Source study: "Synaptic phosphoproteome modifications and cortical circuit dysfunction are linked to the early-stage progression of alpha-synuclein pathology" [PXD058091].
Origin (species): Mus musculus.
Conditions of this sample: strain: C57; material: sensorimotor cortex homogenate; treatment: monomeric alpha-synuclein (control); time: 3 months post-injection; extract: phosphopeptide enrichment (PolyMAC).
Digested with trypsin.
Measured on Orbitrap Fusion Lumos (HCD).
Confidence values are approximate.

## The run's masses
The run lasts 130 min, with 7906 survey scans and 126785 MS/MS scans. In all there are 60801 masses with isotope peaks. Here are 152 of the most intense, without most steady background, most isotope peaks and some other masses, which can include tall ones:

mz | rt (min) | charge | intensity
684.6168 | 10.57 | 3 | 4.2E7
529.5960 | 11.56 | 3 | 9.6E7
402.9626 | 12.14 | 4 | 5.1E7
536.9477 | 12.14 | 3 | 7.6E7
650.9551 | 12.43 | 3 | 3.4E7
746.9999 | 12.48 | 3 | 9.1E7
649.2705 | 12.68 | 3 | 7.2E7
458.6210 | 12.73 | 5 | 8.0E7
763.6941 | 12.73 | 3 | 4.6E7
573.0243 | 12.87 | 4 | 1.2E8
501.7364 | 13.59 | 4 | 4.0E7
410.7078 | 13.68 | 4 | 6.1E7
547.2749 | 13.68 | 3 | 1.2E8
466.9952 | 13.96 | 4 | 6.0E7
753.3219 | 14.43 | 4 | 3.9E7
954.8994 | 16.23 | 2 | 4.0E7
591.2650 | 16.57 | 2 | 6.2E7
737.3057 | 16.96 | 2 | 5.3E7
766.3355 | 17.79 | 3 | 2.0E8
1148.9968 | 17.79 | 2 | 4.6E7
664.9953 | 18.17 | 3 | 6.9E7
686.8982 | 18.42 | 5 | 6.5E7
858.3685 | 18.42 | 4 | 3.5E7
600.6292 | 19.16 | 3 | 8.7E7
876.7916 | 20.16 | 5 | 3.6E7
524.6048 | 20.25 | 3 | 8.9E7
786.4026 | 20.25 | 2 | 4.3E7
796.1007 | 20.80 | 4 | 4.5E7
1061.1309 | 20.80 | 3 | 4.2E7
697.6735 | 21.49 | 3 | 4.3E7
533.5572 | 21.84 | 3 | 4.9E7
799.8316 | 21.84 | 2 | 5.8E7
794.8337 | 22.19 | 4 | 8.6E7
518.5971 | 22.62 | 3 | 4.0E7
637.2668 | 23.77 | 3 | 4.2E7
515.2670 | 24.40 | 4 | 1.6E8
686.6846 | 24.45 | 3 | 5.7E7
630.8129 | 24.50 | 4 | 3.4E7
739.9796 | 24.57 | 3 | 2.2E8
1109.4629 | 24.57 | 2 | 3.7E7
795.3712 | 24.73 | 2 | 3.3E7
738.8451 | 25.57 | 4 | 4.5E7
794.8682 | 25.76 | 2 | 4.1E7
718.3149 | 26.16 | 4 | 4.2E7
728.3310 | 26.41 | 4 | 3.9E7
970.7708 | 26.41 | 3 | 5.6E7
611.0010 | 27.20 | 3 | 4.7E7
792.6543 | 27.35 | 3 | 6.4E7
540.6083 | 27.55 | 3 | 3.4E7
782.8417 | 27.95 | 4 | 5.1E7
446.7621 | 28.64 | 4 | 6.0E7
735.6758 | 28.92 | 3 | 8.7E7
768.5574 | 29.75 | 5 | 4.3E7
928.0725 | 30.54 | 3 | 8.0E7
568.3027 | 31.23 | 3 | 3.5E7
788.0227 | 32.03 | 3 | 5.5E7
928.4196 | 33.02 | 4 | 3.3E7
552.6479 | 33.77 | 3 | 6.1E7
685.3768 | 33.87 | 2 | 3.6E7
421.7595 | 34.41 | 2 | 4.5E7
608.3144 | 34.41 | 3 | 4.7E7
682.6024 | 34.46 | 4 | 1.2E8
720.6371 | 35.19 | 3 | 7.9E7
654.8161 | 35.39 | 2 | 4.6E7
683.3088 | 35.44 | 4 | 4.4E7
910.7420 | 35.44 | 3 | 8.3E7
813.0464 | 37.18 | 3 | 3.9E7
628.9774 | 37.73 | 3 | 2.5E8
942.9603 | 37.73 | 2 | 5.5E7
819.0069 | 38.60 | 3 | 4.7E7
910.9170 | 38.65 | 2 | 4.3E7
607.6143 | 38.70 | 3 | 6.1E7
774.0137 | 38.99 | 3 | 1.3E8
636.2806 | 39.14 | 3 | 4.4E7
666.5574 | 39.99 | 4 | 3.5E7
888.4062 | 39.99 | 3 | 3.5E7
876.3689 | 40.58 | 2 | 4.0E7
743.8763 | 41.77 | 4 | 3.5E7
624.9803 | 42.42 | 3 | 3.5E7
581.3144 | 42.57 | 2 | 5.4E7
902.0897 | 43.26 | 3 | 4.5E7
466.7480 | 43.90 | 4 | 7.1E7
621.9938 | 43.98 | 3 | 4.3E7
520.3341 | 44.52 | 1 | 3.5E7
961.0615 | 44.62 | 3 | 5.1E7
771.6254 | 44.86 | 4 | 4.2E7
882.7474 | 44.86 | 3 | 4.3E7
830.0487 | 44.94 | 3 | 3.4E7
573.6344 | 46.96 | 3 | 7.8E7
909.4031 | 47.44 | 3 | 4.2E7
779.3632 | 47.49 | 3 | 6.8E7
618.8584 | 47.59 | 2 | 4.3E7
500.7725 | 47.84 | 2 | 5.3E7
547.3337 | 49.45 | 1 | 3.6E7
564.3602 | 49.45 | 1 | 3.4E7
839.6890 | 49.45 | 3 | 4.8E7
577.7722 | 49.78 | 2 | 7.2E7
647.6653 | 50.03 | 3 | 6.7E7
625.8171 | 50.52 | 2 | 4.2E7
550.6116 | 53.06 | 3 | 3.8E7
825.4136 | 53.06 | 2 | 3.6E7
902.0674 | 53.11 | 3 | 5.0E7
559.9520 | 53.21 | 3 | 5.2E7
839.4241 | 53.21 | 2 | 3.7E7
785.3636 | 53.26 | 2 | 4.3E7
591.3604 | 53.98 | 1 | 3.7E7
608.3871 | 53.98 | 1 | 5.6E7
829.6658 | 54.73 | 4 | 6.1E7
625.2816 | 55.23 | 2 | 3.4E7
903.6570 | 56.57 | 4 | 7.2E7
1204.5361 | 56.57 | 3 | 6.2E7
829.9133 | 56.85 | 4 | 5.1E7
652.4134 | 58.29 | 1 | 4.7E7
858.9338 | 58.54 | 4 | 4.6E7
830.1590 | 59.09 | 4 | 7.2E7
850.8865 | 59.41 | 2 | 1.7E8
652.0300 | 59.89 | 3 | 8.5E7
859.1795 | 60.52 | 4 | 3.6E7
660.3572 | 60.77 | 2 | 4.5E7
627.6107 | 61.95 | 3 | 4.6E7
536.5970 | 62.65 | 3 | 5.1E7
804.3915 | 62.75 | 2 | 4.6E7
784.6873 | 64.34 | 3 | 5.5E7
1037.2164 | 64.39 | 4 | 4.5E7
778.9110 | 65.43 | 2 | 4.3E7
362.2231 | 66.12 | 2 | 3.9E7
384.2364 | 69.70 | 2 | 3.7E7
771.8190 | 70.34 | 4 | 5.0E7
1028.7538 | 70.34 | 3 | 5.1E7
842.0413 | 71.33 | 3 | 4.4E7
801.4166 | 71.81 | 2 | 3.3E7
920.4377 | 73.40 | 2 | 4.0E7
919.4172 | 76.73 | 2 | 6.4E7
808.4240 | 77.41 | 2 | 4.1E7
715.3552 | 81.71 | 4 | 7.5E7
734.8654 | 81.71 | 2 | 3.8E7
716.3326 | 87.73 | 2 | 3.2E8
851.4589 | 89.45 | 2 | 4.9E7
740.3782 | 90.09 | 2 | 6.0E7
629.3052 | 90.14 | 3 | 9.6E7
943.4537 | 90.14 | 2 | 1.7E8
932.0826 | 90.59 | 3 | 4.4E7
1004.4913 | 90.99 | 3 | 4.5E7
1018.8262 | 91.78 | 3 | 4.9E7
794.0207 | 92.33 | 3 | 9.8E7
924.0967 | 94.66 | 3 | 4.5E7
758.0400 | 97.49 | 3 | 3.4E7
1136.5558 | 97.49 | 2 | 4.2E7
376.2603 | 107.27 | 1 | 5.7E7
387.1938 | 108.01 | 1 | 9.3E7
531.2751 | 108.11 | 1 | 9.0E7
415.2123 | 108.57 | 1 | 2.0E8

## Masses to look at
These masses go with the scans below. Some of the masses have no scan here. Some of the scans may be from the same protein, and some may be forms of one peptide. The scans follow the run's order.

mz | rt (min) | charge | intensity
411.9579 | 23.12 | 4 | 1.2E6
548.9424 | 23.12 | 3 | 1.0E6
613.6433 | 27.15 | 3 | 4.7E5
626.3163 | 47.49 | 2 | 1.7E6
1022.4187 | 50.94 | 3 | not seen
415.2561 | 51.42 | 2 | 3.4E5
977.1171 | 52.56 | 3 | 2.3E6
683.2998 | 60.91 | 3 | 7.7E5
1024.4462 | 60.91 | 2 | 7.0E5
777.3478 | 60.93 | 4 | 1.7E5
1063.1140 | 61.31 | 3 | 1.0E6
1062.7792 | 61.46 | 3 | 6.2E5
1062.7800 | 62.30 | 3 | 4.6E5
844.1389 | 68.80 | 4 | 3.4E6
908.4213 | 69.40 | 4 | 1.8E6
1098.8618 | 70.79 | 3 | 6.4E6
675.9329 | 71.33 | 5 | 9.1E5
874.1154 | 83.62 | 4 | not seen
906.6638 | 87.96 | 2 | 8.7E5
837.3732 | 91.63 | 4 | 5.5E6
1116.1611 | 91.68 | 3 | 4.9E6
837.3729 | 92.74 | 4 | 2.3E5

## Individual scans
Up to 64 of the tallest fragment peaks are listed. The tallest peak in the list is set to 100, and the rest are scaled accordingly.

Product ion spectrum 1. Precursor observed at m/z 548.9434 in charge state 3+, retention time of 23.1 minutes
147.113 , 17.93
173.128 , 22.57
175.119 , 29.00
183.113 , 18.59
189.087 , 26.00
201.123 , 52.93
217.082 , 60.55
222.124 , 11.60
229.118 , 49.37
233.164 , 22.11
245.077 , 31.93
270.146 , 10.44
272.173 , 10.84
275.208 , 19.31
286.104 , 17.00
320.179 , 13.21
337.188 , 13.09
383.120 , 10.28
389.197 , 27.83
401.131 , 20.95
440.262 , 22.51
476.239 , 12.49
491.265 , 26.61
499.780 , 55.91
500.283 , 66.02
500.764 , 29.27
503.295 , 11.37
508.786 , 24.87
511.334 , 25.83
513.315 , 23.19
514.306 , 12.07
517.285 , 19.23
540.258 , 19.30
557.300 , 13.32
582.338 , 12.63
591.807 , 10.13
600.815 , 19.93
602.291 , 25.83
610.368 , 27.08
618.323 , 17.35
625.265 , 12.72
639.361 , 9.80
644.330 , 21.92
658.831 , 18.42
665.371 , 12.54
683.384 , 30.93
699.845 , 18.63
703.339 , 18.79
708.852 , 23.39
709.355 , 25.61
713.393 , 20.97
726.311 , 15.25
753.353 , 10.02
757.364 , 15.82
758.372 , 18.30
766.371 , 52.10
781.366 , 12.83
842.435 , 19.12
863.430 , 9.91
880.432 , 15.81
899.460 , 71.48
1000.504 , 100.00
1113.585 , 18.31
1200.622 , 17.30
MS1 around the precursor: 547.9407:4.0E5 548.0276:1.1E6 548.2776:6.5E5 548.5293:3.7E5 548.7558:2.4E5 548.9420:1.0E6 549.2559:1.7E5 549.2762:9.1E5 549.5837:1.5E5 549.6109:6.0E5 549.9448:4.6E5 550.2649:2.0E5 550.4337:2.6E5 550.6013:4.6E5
Likeliest peptide: IDESSLTGESDHVKK - very strong, 99%
From: Plasma membrane calcium-transporting ATPase 1 (Atp2b1, G5E829) (or a close relative)
Annotated peaks: y1 147.113; a2 201.123; b2 229.118; y2 275.208; y4 511.334; y10 2+ 557.300; y11-H2O 2+ 591.807; y11 2+ 600.815; y12 2+ 644.330; y13-H2O 2+ 699.845; y13 2+ 708.852; y13 2+ M+1 709.355; y6 713.393; y14-H2O 2+ 757.364; y14 2+ 766.371; y7 842.435; y8 899.460; y9 1000.504; y10 1113.585; y11 1200.622

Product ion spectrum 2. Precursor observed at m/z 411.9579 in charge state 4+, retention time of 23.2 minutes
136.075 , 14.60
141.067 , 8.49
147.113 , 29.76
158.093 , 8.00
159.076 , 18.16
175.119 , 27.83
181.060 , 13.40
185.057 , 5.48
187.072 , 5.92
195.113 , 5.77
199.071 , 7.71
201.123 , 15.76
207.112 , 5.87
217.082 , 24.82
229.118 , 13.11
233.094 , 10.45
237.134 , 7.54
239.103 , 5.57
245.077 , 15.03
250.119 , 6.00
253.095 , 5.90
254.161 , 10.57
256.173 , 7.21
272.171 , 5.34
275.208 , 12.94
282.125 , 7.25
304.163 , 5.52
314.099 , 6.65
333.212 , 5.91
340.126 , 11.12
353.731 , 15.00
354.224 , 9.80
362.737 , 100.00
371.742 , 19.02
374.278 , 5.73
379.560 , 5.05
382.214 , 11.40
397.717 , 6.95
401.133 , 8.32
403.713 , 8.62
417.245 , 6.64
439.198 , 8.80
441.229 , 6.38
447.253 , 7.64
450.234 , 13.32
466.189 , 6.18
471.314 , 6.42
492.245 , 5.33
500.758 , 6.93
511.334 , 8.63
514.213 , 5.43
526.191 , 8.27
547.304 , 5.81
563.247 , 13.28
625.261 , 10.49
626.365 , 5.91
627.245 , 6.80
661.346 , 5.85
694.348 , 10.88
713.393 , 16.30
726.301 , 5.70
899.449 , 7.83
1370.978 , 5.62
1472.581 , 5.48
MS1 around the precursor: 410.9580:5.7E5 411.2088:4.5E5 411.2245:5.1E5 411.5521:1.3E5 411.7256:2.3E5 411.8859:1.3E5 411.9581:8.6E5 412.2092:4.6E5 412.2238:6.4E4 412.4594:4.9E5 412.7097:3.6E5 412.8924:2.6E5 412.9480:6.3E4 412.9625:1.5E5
Same neutral mass as scan 1, in a different charge state and at about the same time. Shared peaks include that scan's b2, y1, y2, y4, y6 and y8.
Likeliest peptide: IDESSLTGESDHVKK - very strong, 99%
From: Plasma membrane calcium-transporting ATPase 1 (Atp2b1, G5E829) (or a close relative)
Annotated peaks: y1 147.113; a2 201.123; b2 229.118; y4 2+ 256.173; y2 275.208; internal SDH 340.126; y3 374.278; internal SDHV 439.198; y8-H2O 2+ 441.229; y8 2+ 450.234; y9-NH3 2+ 492.245; y9 2+ 500.758; y4 511.334; b5-H2O 514.213; y5 626.365; y6 713.393; y8 899.449

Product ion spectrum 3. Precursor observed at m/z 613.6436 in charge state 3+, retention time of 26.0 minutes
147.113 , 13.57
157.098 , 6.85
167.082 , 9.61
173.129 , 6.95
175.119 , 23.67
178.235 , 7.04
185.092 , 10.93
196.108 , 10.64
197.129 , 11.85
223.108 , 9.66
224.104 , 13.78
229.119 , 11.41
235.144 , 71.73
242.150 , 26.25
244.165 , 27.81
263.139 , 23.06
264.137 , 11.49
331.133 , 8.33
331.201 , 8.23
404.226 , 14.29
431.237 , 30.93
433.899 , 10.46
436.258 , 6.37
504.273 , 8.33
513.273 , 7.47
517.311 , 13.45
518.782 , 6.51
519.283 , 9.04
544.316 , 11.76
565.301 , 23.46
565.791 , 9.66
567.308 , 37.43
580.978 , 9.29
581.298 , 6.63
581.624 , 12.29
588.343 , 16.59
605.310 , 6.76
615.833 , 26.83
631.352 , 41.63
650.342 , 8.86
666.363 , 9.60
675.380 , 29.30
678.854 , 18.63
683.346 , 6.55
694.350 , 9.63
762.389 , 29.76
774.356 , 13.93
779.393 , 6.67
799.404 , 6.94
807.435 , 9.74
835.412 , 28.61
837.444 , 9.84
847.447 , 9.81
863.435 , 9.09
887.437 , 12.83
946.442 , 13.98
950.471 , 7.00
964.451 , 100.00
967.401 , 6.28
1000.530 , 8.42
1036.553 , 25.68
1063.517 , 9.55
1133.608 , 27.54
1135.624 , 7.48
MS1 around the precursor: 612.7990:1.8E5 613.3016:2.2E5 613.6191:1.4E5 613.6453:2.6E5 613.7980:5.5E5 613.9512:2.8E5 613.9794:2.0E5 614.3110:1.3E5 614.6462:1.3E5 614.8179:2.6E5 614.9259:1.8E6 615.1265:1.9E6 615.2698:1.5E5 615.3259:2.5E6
Likeliest peptide: AAVVTS(ph)PPPTTAPHKER - strong, 90%
From: Alpha-adducin (Add1, Q9QYC0)
Annotated peaks: y1 175.119; b3 242.150; y9 2+ 518.782; y10 2+ 567.308; y11 2+ 615.833; y12-H3PO4 2+ 650.342; y5 666.363; y9 1036.553; y10 1133.608

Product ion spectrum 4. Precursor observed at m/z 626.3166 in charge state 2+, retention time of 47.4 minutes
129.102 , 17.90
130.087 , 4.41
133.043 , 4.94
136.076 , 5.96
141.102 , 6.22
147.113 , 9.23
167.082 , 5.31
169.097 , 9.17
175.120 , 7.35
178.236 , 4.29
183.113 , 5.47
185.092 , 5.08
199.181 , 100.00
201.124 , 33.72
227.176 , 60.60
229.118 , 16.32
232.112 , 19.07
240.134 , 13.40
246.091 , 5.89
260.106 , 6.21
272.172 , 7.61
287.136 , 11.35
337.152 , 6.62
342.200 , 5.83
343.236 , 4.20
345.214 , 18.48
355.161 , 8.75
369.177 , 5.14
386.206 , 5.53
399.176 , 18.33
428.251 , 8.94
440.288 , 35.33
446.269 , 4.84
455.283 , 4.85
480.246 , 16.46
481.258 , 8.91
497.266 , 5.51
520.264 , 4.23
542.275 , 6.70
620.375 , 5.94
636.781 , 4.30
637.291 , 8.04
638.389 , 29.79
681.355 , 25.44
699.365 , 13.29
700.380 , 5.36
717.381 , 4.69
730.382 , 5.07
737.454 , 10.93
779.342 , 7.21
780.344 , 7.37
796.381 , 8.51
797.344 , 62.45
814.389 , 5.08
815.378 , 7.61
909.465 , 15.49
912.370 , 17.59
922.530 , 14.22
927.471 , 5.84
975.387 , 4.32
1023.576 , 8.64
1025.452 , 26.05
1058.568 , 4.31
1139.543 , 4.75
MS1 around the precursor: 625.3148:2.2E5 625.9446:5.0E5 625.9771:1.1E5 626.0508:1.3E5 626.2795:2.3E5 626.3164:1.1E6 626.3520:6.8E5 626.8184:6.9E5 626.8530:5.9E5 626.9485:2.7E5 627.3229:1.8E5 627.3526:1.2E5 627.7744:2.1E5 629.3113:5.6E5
Likeliest peptide: LLLDPSST(ph)PTK - moderate, 70%; or LLLDPSS(ph)TPTK - very weak, 15%; or LLLDPS(ph)STPTK - very weak, 10%
From: Ragulator complex protein LAMTOR1 (Lamtor1, Q9CQ22)
Annotated peaks (best match): y1-H2O 129.102; y1-NH3 130.087; y1 147.113; internal PS-H2O 167.082; internal PS 185.092; a2 199.181; b2 227.176; internal LLD 342.200; y3 345.214; y7 2+ 399.176; y4-H3PO4 428.251; b4 455.283; y7-H3PO4 699.365; y7 797.344; y8-H3PO4 814.389; y8 912.370; y9-H3PO4 927.471; y9 1025.452
Another precursor seems to contribute: DLTGQVPTPPVK, charge 2, m/z 626.35; its peaks: b2 229.118; y3 343.236; y4 440.288; y6 638.389; y7 737.454; b9 909.465; y9 922.530; y10 1023.576

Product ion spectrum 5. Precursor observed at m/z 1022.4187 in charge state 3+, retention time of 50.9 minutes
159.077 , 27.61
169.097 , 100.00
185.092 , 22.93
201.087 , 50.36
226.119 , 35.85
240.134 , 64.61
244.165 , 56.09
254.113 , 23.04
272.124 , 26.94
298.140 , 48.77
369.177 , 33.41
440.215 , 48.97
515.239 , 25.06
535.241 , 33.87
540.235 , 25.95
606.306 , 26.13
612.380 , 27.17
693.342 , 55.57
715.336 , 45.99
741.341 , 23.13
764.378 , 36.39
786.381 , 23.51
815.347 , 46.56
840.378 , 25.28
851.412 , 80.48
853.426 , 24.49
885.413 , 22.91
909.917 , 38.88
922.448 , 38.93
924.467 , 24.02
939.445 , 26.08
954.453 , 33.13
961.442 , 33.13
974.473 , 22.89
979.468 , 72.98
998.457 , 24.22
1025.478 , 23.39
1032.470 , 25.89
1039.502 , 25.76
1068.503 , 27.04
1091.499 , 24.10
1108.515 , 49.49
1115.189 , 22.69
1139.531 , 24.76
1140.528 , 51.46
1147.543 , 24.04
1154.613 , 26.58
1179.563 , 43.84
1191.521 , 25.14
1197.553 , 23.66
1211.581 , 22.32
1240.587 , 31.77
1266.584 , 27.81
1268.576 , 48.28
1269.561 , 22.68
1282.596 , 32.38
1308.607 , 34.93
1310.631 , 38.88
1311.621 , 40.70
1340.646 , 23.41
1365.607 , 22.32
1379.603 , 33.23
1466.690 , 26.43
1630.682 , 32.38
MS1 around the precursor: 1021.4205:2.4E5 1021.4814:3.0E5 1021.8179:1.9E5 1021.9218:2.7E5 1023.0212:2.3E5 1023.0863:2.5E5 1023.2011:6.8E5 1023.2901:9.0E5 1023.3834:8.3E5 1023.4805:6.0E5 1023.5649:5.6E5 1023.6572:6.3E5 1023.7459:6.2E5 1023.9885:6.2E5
Likeliest peptide: SPSDELTQC(cam)GEPEPS(ph)QTADHSFRDHR at M+2 - very weak, 20%; or SPSDELT(ph)QC(cam)GEPEPSQTADHSFRDHR at M+2 - very weak, 10%; or S(ph)PSDELTQC(cam)GEPEPSQTADHSFRDHR at M+2 - very weak, 10%; or SPSDELT(ph)QC(cam)GEPEPSQ(deam)TADHSFRDHR at M+1 - very weak, 5%; or anything else - weak, 55%
From: Synaptotagmin-like protein 2 (Sytl2, Q99N50), if the peptide is right
Annotated peaks (best match): b2 185.092; b3-H2O 254.113; b3 272.124; y8 2+ 535.241; b8-H2O 840.378; y7 954.453; y9 1140.528

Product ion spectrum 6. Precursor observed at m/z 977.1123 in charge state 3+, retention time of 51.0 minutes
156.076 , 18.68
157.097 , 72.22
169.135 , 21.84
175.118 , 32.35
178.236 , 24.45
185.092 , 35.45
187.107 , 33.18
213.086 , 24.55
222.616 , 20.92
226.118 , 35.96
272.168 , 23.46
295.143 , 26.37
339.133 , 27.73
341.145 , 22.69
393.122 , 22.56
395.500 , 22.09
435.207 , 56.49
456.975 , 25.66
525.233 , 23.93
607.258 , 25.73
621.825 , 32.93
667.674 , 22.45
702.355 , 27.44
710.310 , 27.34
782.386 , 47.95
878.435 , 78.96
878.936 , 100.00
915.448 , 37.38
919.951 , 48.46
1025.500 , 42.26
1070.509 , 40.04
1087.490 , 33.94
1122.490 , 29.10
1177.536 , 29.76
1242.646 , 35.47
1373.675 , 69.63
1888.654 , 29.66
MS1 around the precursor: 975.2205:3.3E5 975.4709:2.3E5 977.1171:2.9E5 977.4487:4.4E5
Likeliest peptide: SPPDQSAVPNT(ph)PPSTPVKLEEAGDGC(cam)AK - strong, 90%
From: a variant or close relative of Alpha-adducin (Add1, Q9QYC0)
Annotated peaks: a2 157.097; b2 185.092; internal PDQ 341.145; y4 435.207; b5 525.233; y6 607.258; y17 2+ 878.435; y17 2+ M+1 878.936; y18-H3PO4 2+ 919.951; y20-H3PO4 2+ 1025.500; y11 1177.536; y13 1373.675

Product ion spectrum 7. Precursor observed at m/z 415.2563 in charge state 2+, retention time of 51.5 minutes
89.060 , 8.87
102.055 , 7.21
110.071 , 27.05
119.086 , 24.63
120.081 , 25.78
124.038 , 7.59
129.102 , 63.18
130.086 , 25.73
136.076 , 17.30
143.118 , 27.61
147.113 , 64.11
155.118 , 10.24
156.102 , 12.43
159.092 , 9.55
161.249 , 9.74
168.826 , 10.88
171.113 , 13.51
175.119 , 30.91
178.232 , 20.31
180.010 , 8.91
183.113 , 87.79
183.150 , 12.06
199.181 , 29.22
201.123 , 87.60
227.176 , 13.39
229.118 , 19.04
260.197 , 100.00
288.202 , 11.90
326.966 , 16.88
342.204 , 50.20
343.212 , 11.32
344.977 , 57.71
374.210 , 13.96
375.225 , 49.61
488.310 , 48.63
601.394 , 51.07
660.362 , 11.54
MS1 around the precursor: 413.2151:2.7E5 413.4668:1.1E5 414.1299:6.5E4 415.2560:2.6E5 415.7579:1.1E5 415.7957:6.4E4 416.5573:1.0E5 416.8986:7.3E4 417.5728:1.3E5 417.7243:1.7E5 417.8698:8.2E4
Likeliest peptide: not identified

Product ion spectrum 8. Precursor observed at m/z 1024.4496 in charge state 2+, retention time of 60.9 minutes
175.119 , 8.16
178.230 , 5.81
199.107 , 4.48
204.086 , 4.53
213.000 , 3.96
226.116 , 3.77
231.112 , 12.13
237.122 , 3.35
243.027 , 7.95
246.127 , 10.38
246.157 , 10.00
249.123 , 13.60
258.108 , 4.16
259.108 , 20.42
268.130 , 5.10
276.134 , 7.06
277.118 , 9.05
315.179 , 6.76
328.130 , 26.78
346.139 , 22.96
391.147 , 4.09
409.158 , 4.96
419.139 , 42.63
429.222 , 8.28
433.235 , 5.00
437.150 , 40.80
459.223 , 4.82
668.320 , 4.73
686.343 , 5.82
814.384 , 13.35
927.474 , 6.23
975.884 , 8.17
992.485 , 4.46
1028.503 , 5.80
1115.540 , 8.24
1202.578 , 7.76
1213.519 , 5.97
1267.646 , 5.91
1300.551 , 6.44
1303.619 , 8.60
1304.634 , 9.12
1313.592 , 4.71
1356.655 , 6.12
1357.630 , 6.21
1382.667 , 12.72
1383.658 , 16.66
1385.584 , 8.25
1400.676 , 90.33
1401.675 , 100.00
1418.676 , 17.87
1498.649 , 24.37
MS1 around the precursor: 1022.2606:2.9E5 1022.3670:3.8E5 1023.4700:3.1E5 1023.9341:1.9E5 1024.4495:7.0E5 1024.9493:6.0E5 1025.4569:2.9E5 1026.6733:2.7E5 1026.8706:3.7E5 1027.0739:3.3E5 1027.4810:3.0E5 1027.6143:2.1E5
Likeliest peptide: EFC(cam)IPTSSTIEQQNS(ph)AR - very strong, 99%
From: Mu-type opioid receptor (Oprm1, P42866)
Annotated peaks: y1 175.119; internal PT 199.107; y2 246.157; a2 249.123; internal EQ 258.108; b2-H2O 259.108; b2 277.118; y3-H3PO4 315.179; a3 409.158; b3-H2O 419.139; y4-H3PO4 429.222; b3 437.150; y7-H3PO4 814.384; y9-H3PO4 1028.503; y10-H3PO4 1115.540; y11-H3PO4 1202.578; y10 1213.519; y11 1300.551; y12-H3PO4 1303.619; y13-H3PO4 1400.676; y13-H3PO4 M+1 1401.675; y13 1498.649

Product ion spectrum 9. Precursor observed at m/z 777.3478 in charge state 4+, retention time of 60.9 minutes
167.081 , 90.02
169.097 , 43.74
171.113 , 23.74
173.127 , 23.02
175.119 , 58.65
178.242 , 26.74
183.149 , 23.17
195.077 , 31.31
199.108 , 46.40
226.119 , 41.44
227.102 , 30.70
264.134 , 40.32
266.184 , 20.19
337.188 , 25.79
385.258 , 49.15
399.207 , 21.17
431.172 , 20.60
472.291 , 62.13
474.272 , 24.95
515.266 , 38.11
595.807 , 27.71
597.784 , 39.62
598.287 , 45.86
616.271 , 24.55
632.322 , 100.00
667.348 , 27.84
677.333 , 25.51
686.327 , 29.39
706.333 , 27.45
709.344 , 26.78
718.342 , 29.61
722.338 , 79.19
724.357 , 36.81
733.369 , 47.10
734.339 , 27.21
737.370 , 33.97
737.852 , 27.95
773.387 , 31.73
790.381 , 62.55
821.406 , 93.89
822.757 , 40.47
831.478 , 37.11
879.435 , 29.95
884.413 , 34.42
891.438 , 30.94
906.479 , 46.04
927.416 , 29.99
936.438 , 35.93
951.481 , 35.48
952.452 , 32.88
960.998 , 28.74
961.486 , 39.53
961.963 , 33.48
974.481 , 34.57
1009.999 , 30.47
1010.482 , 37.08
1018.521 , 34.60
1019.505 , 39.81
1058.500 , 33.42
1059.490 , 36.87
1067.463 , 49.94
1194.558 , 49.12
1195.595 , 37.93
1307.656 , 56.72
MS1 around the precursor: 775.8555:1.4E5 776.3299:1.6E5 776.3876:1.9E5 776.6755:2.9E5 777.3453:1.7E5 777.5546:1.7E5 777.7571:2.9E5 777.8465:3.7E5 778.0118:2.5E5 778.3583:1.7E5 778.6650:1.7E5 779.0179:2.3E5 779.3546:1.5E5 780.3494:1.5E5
Likeliest peptide: KYSDVEVPAS(ph)VTGHSFASDGDSGTC(cam)SPLR - weak, 55%; or KYSDVEVPASVTGHS(ph)FASDGDSGTC(cam)SPLR - very weak, 15%; or KYSDVEVPASVT(ph)GHSFASDGDSGTC(cam)SPLR - very weak, 15%; or anything else - very weak, 15%
From: Alpha-adducin (Add1, Q9QYC0)
Annotated peaks (best match): y1 175.119; y3 385.258; y4 472.291; y5 632.322; b6 722.338; y6 733.369; y7 790.381; b7 821.406; b17-H3PO4 2+ 879.435

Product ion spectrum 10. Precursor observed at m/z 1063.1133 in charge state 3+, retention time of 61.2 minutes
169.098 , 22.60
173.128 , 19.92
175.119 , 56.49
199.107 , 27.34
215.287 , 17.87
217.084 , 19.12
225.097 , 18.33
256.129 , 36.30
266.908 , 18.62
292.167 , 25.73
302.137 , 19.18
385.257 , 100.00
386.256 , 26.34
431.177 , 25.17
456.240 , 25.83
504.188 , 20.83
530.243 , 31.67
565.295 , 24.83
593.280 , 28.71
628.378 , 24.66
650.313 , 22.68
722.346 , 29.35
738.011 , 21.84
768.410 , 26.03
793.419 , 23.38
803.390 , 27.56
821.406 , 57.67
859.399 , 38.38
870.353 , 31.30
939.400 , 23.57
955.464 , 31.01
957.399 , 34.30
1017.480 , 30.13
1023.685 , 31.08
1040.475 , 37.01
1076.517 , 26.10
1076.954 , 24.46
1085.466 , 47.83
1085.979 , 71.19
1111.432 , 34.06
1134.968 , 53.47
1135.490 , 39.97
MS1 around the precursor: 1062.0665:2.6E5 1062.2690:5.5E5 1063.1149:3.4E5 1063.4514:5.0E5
Likeliest peptide: KYSDVEVPASVTGHSFAS(ph)DGDSGTC(cam)S(ph)PLR at M+1 - moderate, 65%; or KYSDVEVPASVTGHS(ph)FASDGDSGTC(cam)S(ph)PLR at M+1 - very weak, 10%; or KYSDVEVPASVTGHSFASDGDS(ph)GTC(cam)S(ph)PLR at M+1 - very weak, 5%; or anything else - very weak, 20%
From: Alpha-adducin (Add1, Q9QYC0), if the peptide is right
Annotated peaks (best match): y1 175.119; internal PAS 256.129; b2 292.167; internal SDV 302.137; y3 385.257; internal SDVE 431.177; b10-NH3 2+ 530.243; b6 722.346; b7-H2O 803.390; b7 821.406; y8-H3PO4 859.399; y7 870.353; y8 957.399; b10 1076.517; y10-H2O 1111.432

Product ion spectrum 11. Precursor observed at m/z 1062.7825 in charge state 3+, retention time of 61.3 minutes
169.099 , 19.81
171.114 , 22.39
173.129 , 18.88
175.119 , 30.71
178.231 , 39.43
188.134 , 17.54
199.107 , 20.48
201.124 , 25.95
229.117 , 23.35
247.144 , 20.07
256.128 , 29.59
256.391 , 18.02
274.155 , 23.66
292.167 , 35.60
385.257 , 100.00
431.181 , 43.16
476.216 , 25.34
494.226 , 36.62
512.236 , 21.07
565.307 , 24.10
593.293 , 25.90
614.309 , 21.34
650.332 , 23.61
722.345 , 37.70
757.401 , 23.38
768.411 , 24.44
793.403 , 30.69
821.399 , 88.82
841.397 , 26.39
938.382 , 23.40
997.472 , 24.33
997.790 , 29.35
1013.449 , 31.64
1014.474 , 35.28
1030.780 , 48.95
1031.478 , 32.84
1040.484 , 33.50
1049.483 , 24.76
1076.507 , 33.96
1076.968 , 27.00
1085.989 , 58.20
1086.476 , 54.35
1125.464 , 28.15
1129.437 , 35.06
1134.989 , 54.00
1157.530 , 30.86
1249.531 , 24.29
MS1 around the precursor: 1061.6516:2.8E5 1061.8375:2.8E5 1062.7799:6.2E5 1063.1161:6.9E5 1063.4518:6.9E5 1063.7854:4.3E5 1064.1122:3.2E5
Likeliest peptide: KYSDVEVPASVTGHSFAS(ph)DGDSGTC(cam)S(ph)PLR - weak, 55%; or KYSDVEVPASVTGHS(ph)FASDGDSGTC(cam)S(ph)PLR - very weak, 15%; or KYSDVEVPAS(ph)VTGHSFASDGDSGTC(cam)S(ph)PLR - very weak, 5%; or anything else - very weak, 25%
From: Alpha-adducin (Add1, Q9QYC0), if the peptide is right
Annotated peaks (best match): y1 175.119; internal PAS 256.128; b2-H2O 274.155; b2 292.167; y3 385.257; internal SDVE 431.181; b4-H2O 476.216; b4 494.226; b5 593.293; y5-H3PO4 614.309; b6 722.345; b7 821.399; y10 1129.437

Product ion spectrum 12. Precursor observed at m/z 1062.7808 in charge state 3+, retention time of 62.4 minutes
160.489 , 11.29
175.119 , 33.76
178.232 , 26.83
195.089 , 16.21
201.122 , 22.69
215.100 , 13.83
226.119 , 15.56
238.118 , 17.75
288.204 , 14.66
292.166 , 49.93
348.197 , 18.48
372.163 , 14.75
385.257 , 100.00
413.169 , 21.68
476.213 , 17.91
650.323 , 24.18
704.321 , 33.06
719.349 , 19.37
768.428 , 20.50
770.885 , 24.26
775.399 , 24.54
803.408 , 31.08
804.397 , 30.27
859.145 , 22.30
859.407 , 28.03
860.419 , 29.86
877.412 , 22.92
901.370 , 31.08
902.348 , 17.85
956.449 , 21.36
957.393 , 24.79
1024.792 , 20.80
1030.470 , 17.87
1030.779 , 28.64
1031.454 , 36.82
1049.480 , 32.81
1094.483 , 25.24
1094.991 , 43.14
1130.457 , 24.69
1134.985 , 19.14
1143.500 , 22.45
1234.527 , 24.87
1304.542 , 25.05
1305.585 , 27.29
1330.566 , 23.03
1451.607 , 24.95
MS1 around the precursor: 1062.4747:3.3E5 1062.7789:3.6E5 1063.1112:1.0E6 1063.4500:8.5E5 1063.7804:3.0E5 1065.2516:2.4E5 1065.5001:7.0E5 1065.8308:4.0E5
Likeliest peptide: KYS(ph)DVEVPASVTGHSFASDGDSGTC(cam)S(ph)PLR - moderate, 75%; or KYS(ph)DVEVPASVTGHSFASDGDS(ph)GTC(cam)SPLR - very weak, 5%; or KYS(ph)DVEVPASVTGHSFASDGDSGT(ph)C(cam)SPLR - very weak, 5%
From: Alpha-adducin (Add1, Q9QYC0)
Annotated peaks (best match): y1 175.119; internal GH 195.089; internal VT 201.122; y2 288.204; b2 292.166; y3 385.257; b4-H3PO4 476.213; b6-H3PO4 704.321; b7-H3PO4 803.408; y8-H3PO4 859.407; b7 901.370; y8 957.393; y10-H3PO4 1031.454; y22-H3PO4 2+ 1094.483; y22-H3PO4 2+ M+1 1094.991; y22-NH3 2+ 1134.985; y22 2+ 1143.500; y13-H3PO4 1304.542; y14-H3PO4 1451.607

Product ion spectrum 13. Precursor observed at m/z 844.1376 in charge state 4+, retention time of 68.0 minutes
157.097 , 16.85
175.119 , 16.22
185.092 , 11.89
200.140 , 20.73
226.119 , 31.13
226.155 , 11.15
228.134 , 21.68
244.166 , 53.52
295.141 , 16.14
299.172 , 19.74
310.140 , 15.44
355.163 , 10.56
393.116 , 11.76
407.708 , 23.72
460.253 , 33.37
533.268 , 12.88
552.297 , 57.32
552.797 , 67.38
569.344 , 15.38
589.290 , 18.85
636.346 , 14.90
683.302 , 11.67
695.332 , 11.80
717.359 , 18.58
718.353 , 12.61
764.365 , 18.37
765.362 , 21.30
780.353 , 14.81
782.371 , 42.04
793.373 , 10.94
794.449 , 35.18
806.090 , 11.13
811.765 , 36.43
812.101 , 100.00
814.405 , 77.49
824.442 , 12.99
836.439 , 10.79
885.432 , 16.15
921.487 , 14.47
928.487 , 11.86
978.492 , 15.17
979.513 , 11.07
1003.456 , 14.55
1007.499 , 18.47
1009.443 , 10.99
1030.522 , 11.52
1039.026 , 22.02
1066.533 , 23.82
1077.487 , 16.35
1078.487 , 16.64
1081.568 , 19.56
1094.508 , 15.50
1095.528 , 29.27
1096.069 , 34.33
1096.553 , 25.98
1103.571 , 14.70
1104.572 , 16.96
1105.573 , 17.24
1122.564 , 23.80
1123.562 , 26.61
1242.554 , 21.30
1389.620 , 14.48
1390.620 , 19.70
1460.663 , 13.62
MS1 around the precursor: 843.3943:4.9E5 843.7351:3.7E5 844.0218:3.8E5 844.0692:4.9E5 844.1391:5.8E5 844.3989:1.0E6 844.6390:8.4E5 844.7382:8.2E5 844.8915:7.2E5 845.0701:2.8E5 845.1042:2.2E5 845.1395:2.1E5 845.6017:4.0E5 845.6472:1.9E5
Likeliest peptide: SPPDQSAVPNTPPS(ph)T(ph)PVKLEEDLPQEPTSR - moderate, 80%; or SPPDQSAVPNT(ph)PPST(ph)PVKLEEDLPQEPTSR - very weak, 5%; or anything else - very weak, 15%
From: Alpha-adducin (Add1, Q9QYC0)
Annotated peaks (best match): a2 157.097; y1 175.119; b2 185.092; internal PPD 310.140; internal PQE 355.163; y7 2+ 407.708; y4 460.253; y5 589.290; b7 683.302; y6 717.359; b8-H2O 764.365; b8 782.371; y7 814.405; b11-NH3 1077.487; b11-NH3 M+1 1078.487; b11 1094.508

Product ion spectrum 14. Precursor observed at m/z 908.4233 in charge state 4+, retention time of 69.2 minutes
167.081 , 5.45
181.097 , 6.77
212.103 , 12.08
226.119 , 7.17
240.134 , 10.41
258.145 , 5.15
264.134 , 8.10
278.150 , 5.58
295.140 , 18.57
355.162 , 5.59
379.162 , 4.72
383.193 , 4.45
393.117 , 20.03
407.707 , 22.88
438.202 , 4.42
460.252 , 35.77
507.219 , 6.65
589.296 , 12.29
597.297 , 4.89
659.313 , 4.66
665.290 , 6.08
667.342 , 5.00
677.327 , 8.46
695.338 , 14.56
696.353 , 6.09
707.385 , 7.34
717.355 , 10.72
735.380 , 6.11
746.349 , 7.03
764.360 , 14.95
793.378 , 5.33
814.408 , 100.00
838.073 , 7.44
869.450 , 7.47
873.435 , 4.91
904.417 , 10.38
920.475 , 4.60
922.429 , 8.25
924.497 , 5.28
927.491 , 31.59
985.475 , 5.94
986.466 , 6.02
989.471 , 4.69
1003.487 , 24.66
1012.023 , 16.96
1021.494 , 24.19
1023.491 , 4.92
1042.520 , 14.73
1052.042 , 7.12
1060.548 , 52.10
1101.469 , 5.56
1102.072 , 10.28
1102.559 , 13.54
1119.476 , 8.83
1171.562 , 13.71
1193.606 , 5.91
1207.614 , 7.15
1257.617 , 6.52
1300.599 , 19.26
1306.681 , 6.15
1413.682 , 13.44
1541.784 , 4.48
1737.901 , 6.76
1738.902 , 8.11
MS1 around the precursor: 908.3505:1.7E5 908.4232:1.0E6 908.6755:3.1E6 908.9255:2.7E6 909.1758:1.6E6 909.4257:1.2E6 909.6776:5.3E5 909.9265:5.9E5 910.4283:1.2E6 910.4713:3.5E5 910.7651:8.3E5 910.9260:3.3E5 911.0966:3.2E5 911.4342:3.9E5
Likeliest peptide: EKS(ph)PPDQSAVPNT(ph)PPSTPVKLEEDLPQEPTSR - moderate, 80%; or EKSPPDQS(ph)AVPNT(ph)PPSTPVKLEEDLPQEPTSR - very weak, 20%
From: Alpha-adducin (Add1, Q9QYC0)
Annotated peaks (best match): internal PN 212.103; internal PQ 226.119; b2-H2O 240.134; b2 258.145; internal PQE 355.162; internal PPST 383.193; internal PNT(ph) 393.117; y7 2+ 407.707; internal PPDQ 438.202; y4 460.252; y5 589.296; y6 717.355; b7-H3PO4 764.360; y7 814.408; y22 3+ 838.073; y15 2+ 869.450; b9-H3PO4 922.429; y8 927.491; y18 2+ 1012.023; b10-H3PO4 1021.494; y9 1042.520; y19-NH3 2+ 1052.042; y19 2+ 1060.548; b10-H2O 1101.469; y20-H3PO4 2+ 1102.072; b10 1119.476; y10 1171.562; y22-H3PO4 2+ 1207.614; y11 1300.599; y12 1413.682; y13 1541.784; y15 1737.901; y15 M+1 1738.902

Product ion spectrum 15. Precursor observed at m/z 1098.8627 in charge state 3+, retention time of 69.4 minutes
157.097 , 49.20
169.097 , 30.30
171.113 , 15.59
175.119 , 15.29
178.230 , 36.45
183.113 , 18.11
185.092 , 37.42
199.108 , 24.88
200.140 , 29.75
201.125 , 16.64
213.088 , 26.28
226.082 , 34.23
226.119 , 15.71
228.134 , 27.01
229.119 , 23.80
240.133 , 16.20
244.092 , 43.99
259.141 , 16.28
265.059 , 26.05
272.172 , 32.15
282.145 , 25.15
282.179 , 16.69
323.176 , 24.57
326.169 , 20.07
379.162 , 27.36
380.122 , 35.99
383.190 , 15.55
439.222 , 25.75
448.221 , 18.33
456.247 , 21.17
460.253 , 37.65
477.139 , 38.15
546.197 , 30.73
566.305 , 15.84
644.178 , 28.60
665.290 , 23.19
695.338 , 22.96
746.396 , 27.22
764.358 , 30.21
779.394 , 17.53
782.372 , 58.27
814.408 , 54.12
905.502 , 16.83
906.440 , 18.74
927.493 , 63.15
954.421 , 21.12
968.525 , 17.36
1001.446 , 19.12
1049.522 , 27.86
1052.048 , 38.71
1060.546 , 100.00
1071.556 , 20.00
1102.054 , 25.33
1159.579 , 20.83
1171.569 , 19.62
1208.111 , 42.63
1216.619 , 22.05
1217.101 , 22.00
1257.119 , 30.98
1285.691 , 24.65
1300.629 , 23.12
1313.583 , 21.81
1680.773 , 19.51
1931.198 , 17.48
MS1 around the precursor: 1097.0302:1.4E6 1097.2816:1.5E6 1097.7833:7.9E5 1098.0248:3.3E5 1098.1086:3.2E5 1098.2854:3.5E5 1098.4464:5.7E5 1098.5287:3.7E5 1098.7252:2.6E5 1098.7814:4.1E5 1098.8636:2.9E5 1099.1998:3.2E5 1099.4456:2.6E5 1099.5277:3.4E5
Likeliest peptide: S(ph)PPDQSAVPNTPPSTPVKLEEDLPQEPTSR at M+1 - very weak, 35%; or SPPDQSAVPNT(ph)PPSTPVKLEEDLPQEPTSR at M+1 - very weak, 30%; or SPPDQS(ph)AVPNTPPSTPVKLEEDLPQEPTSR at M+1 - very weak, 20%
From: Alpha-adducin (Add1, Q9QYC0)
Annotated peaks (best match): y1 175.119; b2 265.059; internal PPS 282.145; internal DLP 326.169; b4-H3PO4 379.162; internal TPPS 383.190; y4 460.253; b4 477.139; b7-H3PO4 665.290; b8-H3PO4 764.358; y7 814.408; y8 927.493; y19 2+ 1060.546; y21-NH3 2+ 1159.579; y10 1171.569; y22-NH3 2+ 1208.111; y22 2+ 1216.619

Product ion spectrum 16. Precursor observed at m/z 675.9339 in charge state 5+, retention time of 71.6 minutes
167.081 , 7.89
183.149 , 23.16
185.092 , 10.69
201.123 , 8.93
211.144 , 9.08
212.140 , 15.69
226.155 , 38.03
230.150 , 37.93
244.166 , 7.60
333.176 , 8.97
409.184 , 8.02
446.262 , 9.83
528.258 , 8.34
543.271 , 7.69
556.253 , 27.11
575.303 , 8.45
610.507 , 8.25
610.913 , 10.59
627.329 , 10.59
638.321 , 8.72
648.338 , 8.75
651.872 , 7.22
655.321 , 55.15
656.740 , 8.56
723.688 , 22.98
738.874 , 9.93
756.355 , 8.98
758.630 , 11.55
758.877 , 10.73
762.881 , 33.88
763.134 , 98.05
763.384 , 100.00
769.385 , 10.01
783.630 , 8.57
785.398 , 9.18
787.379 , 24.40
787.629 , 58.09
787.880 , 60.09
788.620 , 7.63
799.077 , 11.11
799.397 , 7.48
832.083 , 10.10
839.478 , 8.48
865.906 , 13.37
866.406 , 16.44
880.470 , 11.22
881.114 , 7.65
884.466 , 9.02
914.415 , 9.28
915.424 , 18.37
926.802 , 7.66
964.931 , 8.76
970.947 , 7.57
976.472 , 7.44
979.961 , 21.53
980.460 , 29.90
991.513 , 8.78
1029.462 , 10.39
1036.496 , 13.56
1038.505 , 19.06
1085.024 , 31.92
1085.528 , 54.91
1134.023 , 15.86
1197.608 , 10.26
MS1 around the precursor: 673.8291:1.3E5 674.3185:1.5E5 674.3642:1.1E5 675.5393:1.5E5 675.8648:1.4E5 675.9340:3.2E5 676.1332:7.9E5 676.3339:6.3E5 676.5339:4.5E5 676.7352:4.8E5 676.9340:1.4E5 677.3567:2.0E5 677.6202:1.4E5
Likeliest peptide: TKPSSHFVPKPIEVC(cam)MYREPS(ph)LHEIGEK - strong, 90%
From: Fibroblast growth factor 12 (Fgf12, P61329)
Annotated peaks: b2-H2O 212.140; b2 230.150; y3 333.176; internal PSSH 409.184; y4 446.262; internal PSSHF 556.253; y5 575.303; b6 638.321; b12-NH3 2+ 651.872; internal PSSHFV 655.321; y18 3+ 756.355; b7 785.398; y14-H3PO4 2+ 865.906; y14-H3PO4 2+ M+1 866.406; b8 884.466; y15-H3PO4 2+ 915.424; y16-H3PO4 2+ 979.961; y16-H3PO4 2+ M+1 980.460; y9-H3PO4 991.513; y17-H3PO4 2+ 1036.496; y18-H3PO4 2+ 1085.024; y18-H3PO4 2+ M+1 1085.528; y18 2+ 1134.023; y20-H3PO4 2+ 1197.608

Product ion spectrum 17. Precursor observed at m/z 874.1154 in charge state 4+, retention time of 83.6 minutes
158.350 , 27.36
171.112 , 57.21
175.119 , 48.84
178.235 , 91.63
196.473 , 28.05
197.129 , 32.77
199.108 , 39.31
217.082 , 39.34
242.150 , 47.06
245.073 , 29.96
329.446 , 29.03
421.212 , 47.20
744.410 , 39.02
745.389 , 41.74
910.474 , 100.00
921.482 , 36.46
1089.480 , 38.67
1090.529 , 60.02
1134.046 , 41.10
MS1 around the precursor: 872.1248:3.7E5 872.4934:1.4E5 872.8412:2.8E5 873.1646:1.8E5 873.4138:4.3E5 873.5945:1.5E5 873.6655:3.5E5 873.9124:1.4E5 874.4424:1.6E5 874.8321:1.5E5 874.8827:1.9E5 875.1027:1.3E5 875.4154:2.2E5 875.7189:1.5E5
Likeliest peptide: none found

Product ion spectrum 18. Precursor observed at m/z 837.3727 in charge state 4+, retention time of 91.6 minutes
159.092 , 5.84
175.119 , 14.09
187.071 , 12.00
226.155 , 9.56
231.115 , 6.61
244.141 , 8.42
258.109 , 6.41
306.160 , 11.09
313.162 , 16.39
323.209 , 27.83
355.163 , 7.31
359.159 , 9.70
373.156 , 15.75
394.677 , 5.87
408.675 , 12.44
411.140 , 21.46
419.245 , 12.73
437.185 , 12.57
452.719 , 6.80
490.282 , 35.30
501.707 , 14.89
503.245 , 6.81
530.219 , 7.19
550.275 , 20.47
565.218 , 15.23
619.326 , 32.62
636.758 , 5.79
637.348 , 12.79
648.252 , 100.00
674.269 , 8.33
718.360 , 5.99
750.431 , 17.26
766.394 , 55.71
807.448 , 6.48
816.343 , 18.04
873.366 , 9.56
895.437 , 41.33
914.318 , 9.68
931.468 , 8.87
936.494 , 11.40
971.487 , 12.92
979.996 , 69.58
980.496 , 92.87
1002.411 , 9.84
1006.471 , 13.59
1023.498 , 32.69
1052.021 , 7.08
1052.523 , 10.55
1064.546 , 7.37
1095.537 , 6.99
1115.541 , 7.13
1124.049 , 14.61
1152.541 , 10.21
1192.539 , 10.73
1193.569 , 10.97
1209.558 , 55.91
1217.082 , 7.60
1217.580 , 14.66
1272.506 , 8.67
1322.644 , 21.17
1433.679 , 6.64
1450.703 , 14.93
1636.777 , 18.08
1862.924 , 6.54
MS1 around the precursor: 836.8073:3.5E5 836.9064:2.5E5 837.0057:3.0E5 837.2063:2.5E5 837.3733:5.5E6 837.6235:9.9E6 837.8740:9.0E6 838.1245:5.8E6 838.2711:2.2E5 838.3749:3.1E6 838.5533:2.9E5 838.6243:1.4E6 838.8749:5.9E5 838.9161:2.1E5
Likeliest peptide: SRS(ph)PGT(ph)PAGEGSGSPPKWQIGEQEFEALMR - very strong, 98%
From: Alpha-adducin (Add1, Q9QYC0)
Annotated peaks: imm. W 159.092; y1 175.119; internal GE 187.071; internal PK 226.155; b2 244.141; internal EQ 258.109; y2 306.160; b3-H3PO4 313.162; internal PPK 323.209; internal PAGE 355.163; b7-H3PO4 2+ 373.156; b8-H3PO4 2+ 408.675; b3 411.140; y3 419.245; b9-H3PO4 2+ 437.185; y4 490.282; b10-H3PO4 2+ 501.707; y8-H2O 2+ 503.245; b11-H3PO4 2+ 530.219; b5 565.218; y5 619.326; internal PPKWQ 637.348; b6-H3PO4 648.252; internal PPKWQI 750.431; y6 766.394; b8-H3PO4 816.343; b9-H3PO4 873.366; y7 895.437; b8 914.318; y15 2+ 931.468; y16-NH3 2+ 971.487; y16 2+ 979.996; y16 2+ M+1 980.496; b10-H3PO4 1002.411; y8-NH3 1006.471; y8 1023.498; y18 2+ 1052.021; y18 2+ M+1 1052.523; y19 2+ 1095.537; y20-NH3 2+ 1115.541; y20 2+ 1124.049; y9 1152.541; y10-NH3 1192.539; y10 1209.558; y22 2+ 1217.082; y22 2+ M+1 1217.580; y11 1322.644; y12-NH3 1433.679; y12 1450.703; y13 1636.777

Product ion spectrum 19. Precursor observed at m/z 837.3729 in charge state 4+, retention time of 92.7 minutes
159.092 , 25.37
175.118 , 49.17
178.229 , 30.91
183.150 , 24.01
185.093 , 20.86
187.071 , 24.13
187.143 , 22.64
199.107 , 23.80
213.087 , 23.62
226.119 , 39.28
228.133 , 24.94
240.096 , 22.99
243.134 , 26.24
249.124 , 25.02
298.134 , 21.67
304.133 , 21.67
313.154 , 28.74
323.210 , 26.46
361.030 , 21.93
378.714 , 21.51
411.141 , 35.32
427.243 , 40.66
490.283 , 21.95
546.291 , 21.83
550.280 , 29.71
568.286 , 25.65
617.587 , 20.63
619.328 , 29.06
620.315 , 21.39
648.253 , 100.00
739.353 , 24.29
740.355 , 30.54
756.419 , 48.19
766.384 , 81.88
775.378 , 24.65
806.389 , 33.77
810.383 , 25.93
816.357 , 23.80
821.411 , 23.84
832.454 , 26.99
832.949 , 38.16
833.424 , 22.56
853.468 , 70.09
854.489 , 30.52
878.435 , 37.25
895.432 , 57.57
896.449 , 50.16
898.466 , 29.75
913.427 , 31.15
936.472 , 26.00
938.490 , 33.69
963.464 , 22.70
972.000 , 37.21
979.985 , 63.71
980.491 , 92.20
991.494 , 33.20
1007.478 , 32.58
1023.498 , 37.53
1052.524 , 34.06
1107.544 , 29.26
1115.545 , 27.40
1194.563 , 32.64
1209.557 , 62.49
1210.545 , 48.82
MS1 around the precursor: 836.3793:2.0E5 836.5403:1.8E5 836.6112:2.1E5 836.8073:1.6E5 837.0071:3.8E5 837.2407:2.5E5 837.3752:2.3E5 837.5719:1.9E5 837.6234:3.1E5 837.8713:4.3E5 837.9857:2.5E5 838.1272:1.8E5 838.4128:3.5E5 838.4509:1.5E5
Likeliest peptide: SRS(ph)PGTPAGEGSGS(ph)PPKWQIGEQEFEALMR - very weak, 35%; or SRS(ph)PGT(ph)PAGEGSGSPPKWQIGEQEFEALMR - very weak, 15%; or SRS(ph)PGTPAGEGS(ph)GSPPKWQIGEQEFEALMR - very weak, 10%; or S(ph)RSPGTPAGEGSGS(ph)PPKWQIGEQEFEALMR - very weak, 10%; or anything else - very weak, 30%
From: Alpha-adducin (Add1, Q9QYC0), if the peptide is right
Annotated peaks (best match): imm. W 159.092; y1 175.118; internal PAG 226.119; internal PPK 323.210; b3 411.141; y4 490.283; b6-H3PO4 568.286; y5 619.328; b6-H2O 648.253; y6 766.384; y13-NH3 2+ 810.383; y7 895.432; y16 2+ 979.985; y16 2+ M+1 980.491; y8 1023.498; y10 1209.557

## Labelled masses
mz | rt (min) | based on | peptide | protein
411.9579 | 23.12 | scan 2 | IDESSLTGESDHVKK | Atp2b1 (or a close relative)
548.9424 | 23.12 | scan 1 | IDESSLTGESDHVKK | Atp2b1 (or a close relative)
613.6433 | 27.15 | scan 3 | AAVVTS(ph)PPPTTAPHKER | Add1
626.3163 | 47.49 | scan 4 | LLLDPSST(ph)PTK (site uncertain) | Lamtor1
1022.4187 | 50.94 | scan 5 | SPSDELTQC(cam)GEPEPS(ph)QTADHSFRDHR at M+2 (only a guess) | Sytl2, if the peptide is right
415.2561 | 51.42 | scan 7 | not assigned | -
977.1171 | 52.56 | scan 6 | SPPDQSAVPNT(ph)PPSTPVKLEEAGDGC(cam)AK | a variant or close relative of Add1
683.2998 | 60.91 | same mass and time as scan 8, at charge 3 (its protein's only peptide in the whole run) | EFC(cam)IPTSSTIEQQNS(ph)AR | Oprm1 (rests on one peptide)
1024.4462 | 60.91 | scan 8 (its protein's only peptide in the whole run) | EFC(cam)IPTSSTIEQQNS(ph)AR | Oprm1 (rests on one peptide)
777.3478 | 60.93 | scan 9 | KYSDVEVPAS(ph)VTGHSFASDGDSGTC(cam)SPLR (site uncertain) | Add1
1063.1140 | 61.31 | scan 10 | KYSDVEVPASVTGHSFAS(ph)DGDSGTC(cam)S(ph)PLR at M+1 (uncertain) | Add1, if the peptide is right
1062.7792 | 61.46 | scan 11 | KYSDVEVPASVTGHSFAS(ph)DGDSGTC(cam)S(ph)PLR (uncertain) | Add1, if the peptide is right
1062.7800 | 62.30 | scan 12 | KYS(ph)DVEVPASVTGHSFASDGDSGTC(cam)S(ph)PLR (site uncertain) | Add1
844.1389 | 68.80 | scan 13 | SPPDQSAVPNTPPS(ph)T(ph)PVKLEEDLPQEPTSR (site uncertain) | Add1
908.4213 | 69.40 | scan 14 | EKS(ph)PPDQSAVPNT(ph)PPSTPVKLEEDLPQEPTSR (site uncertain) | Add1
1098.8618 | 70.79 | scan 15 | S(ph)PPDQSAVPNTPPSTPVKLEEDLPQEPTSR at M+1 (site uncertain) | Add1
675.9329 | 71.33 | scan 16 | TKPSSHFVPKPIEVC(cam)MYREPS(ph)LHEIGEK | Fgf12
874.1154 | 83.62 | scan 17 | not assigned | -
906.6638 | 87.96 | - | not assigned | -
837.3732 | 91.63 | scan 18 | SRS(ph)PGT(ph)PAGEGSGSPPKWQIGEQEFEALMR | Add1
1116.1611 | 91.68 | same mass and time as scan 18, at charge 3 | SRS(ph)PGT(ph)PAGEGSGSPPKWQIGEQEFEALMR | Add1
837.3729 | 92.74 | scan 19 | SRS(ph)PGTPAGEGSGS(ph)PPKWQIGEQEFEALMR (only a guess) | Add1, if the peptide is right

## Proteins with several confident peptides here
- Scans 3, 6, 9, 12, 13, 14, 15 and 18: 6 peptides of Alpha-adducin (Add1, Q9QYC0) or of its close relatives. Scans 10, 11 and 19 may belong here too.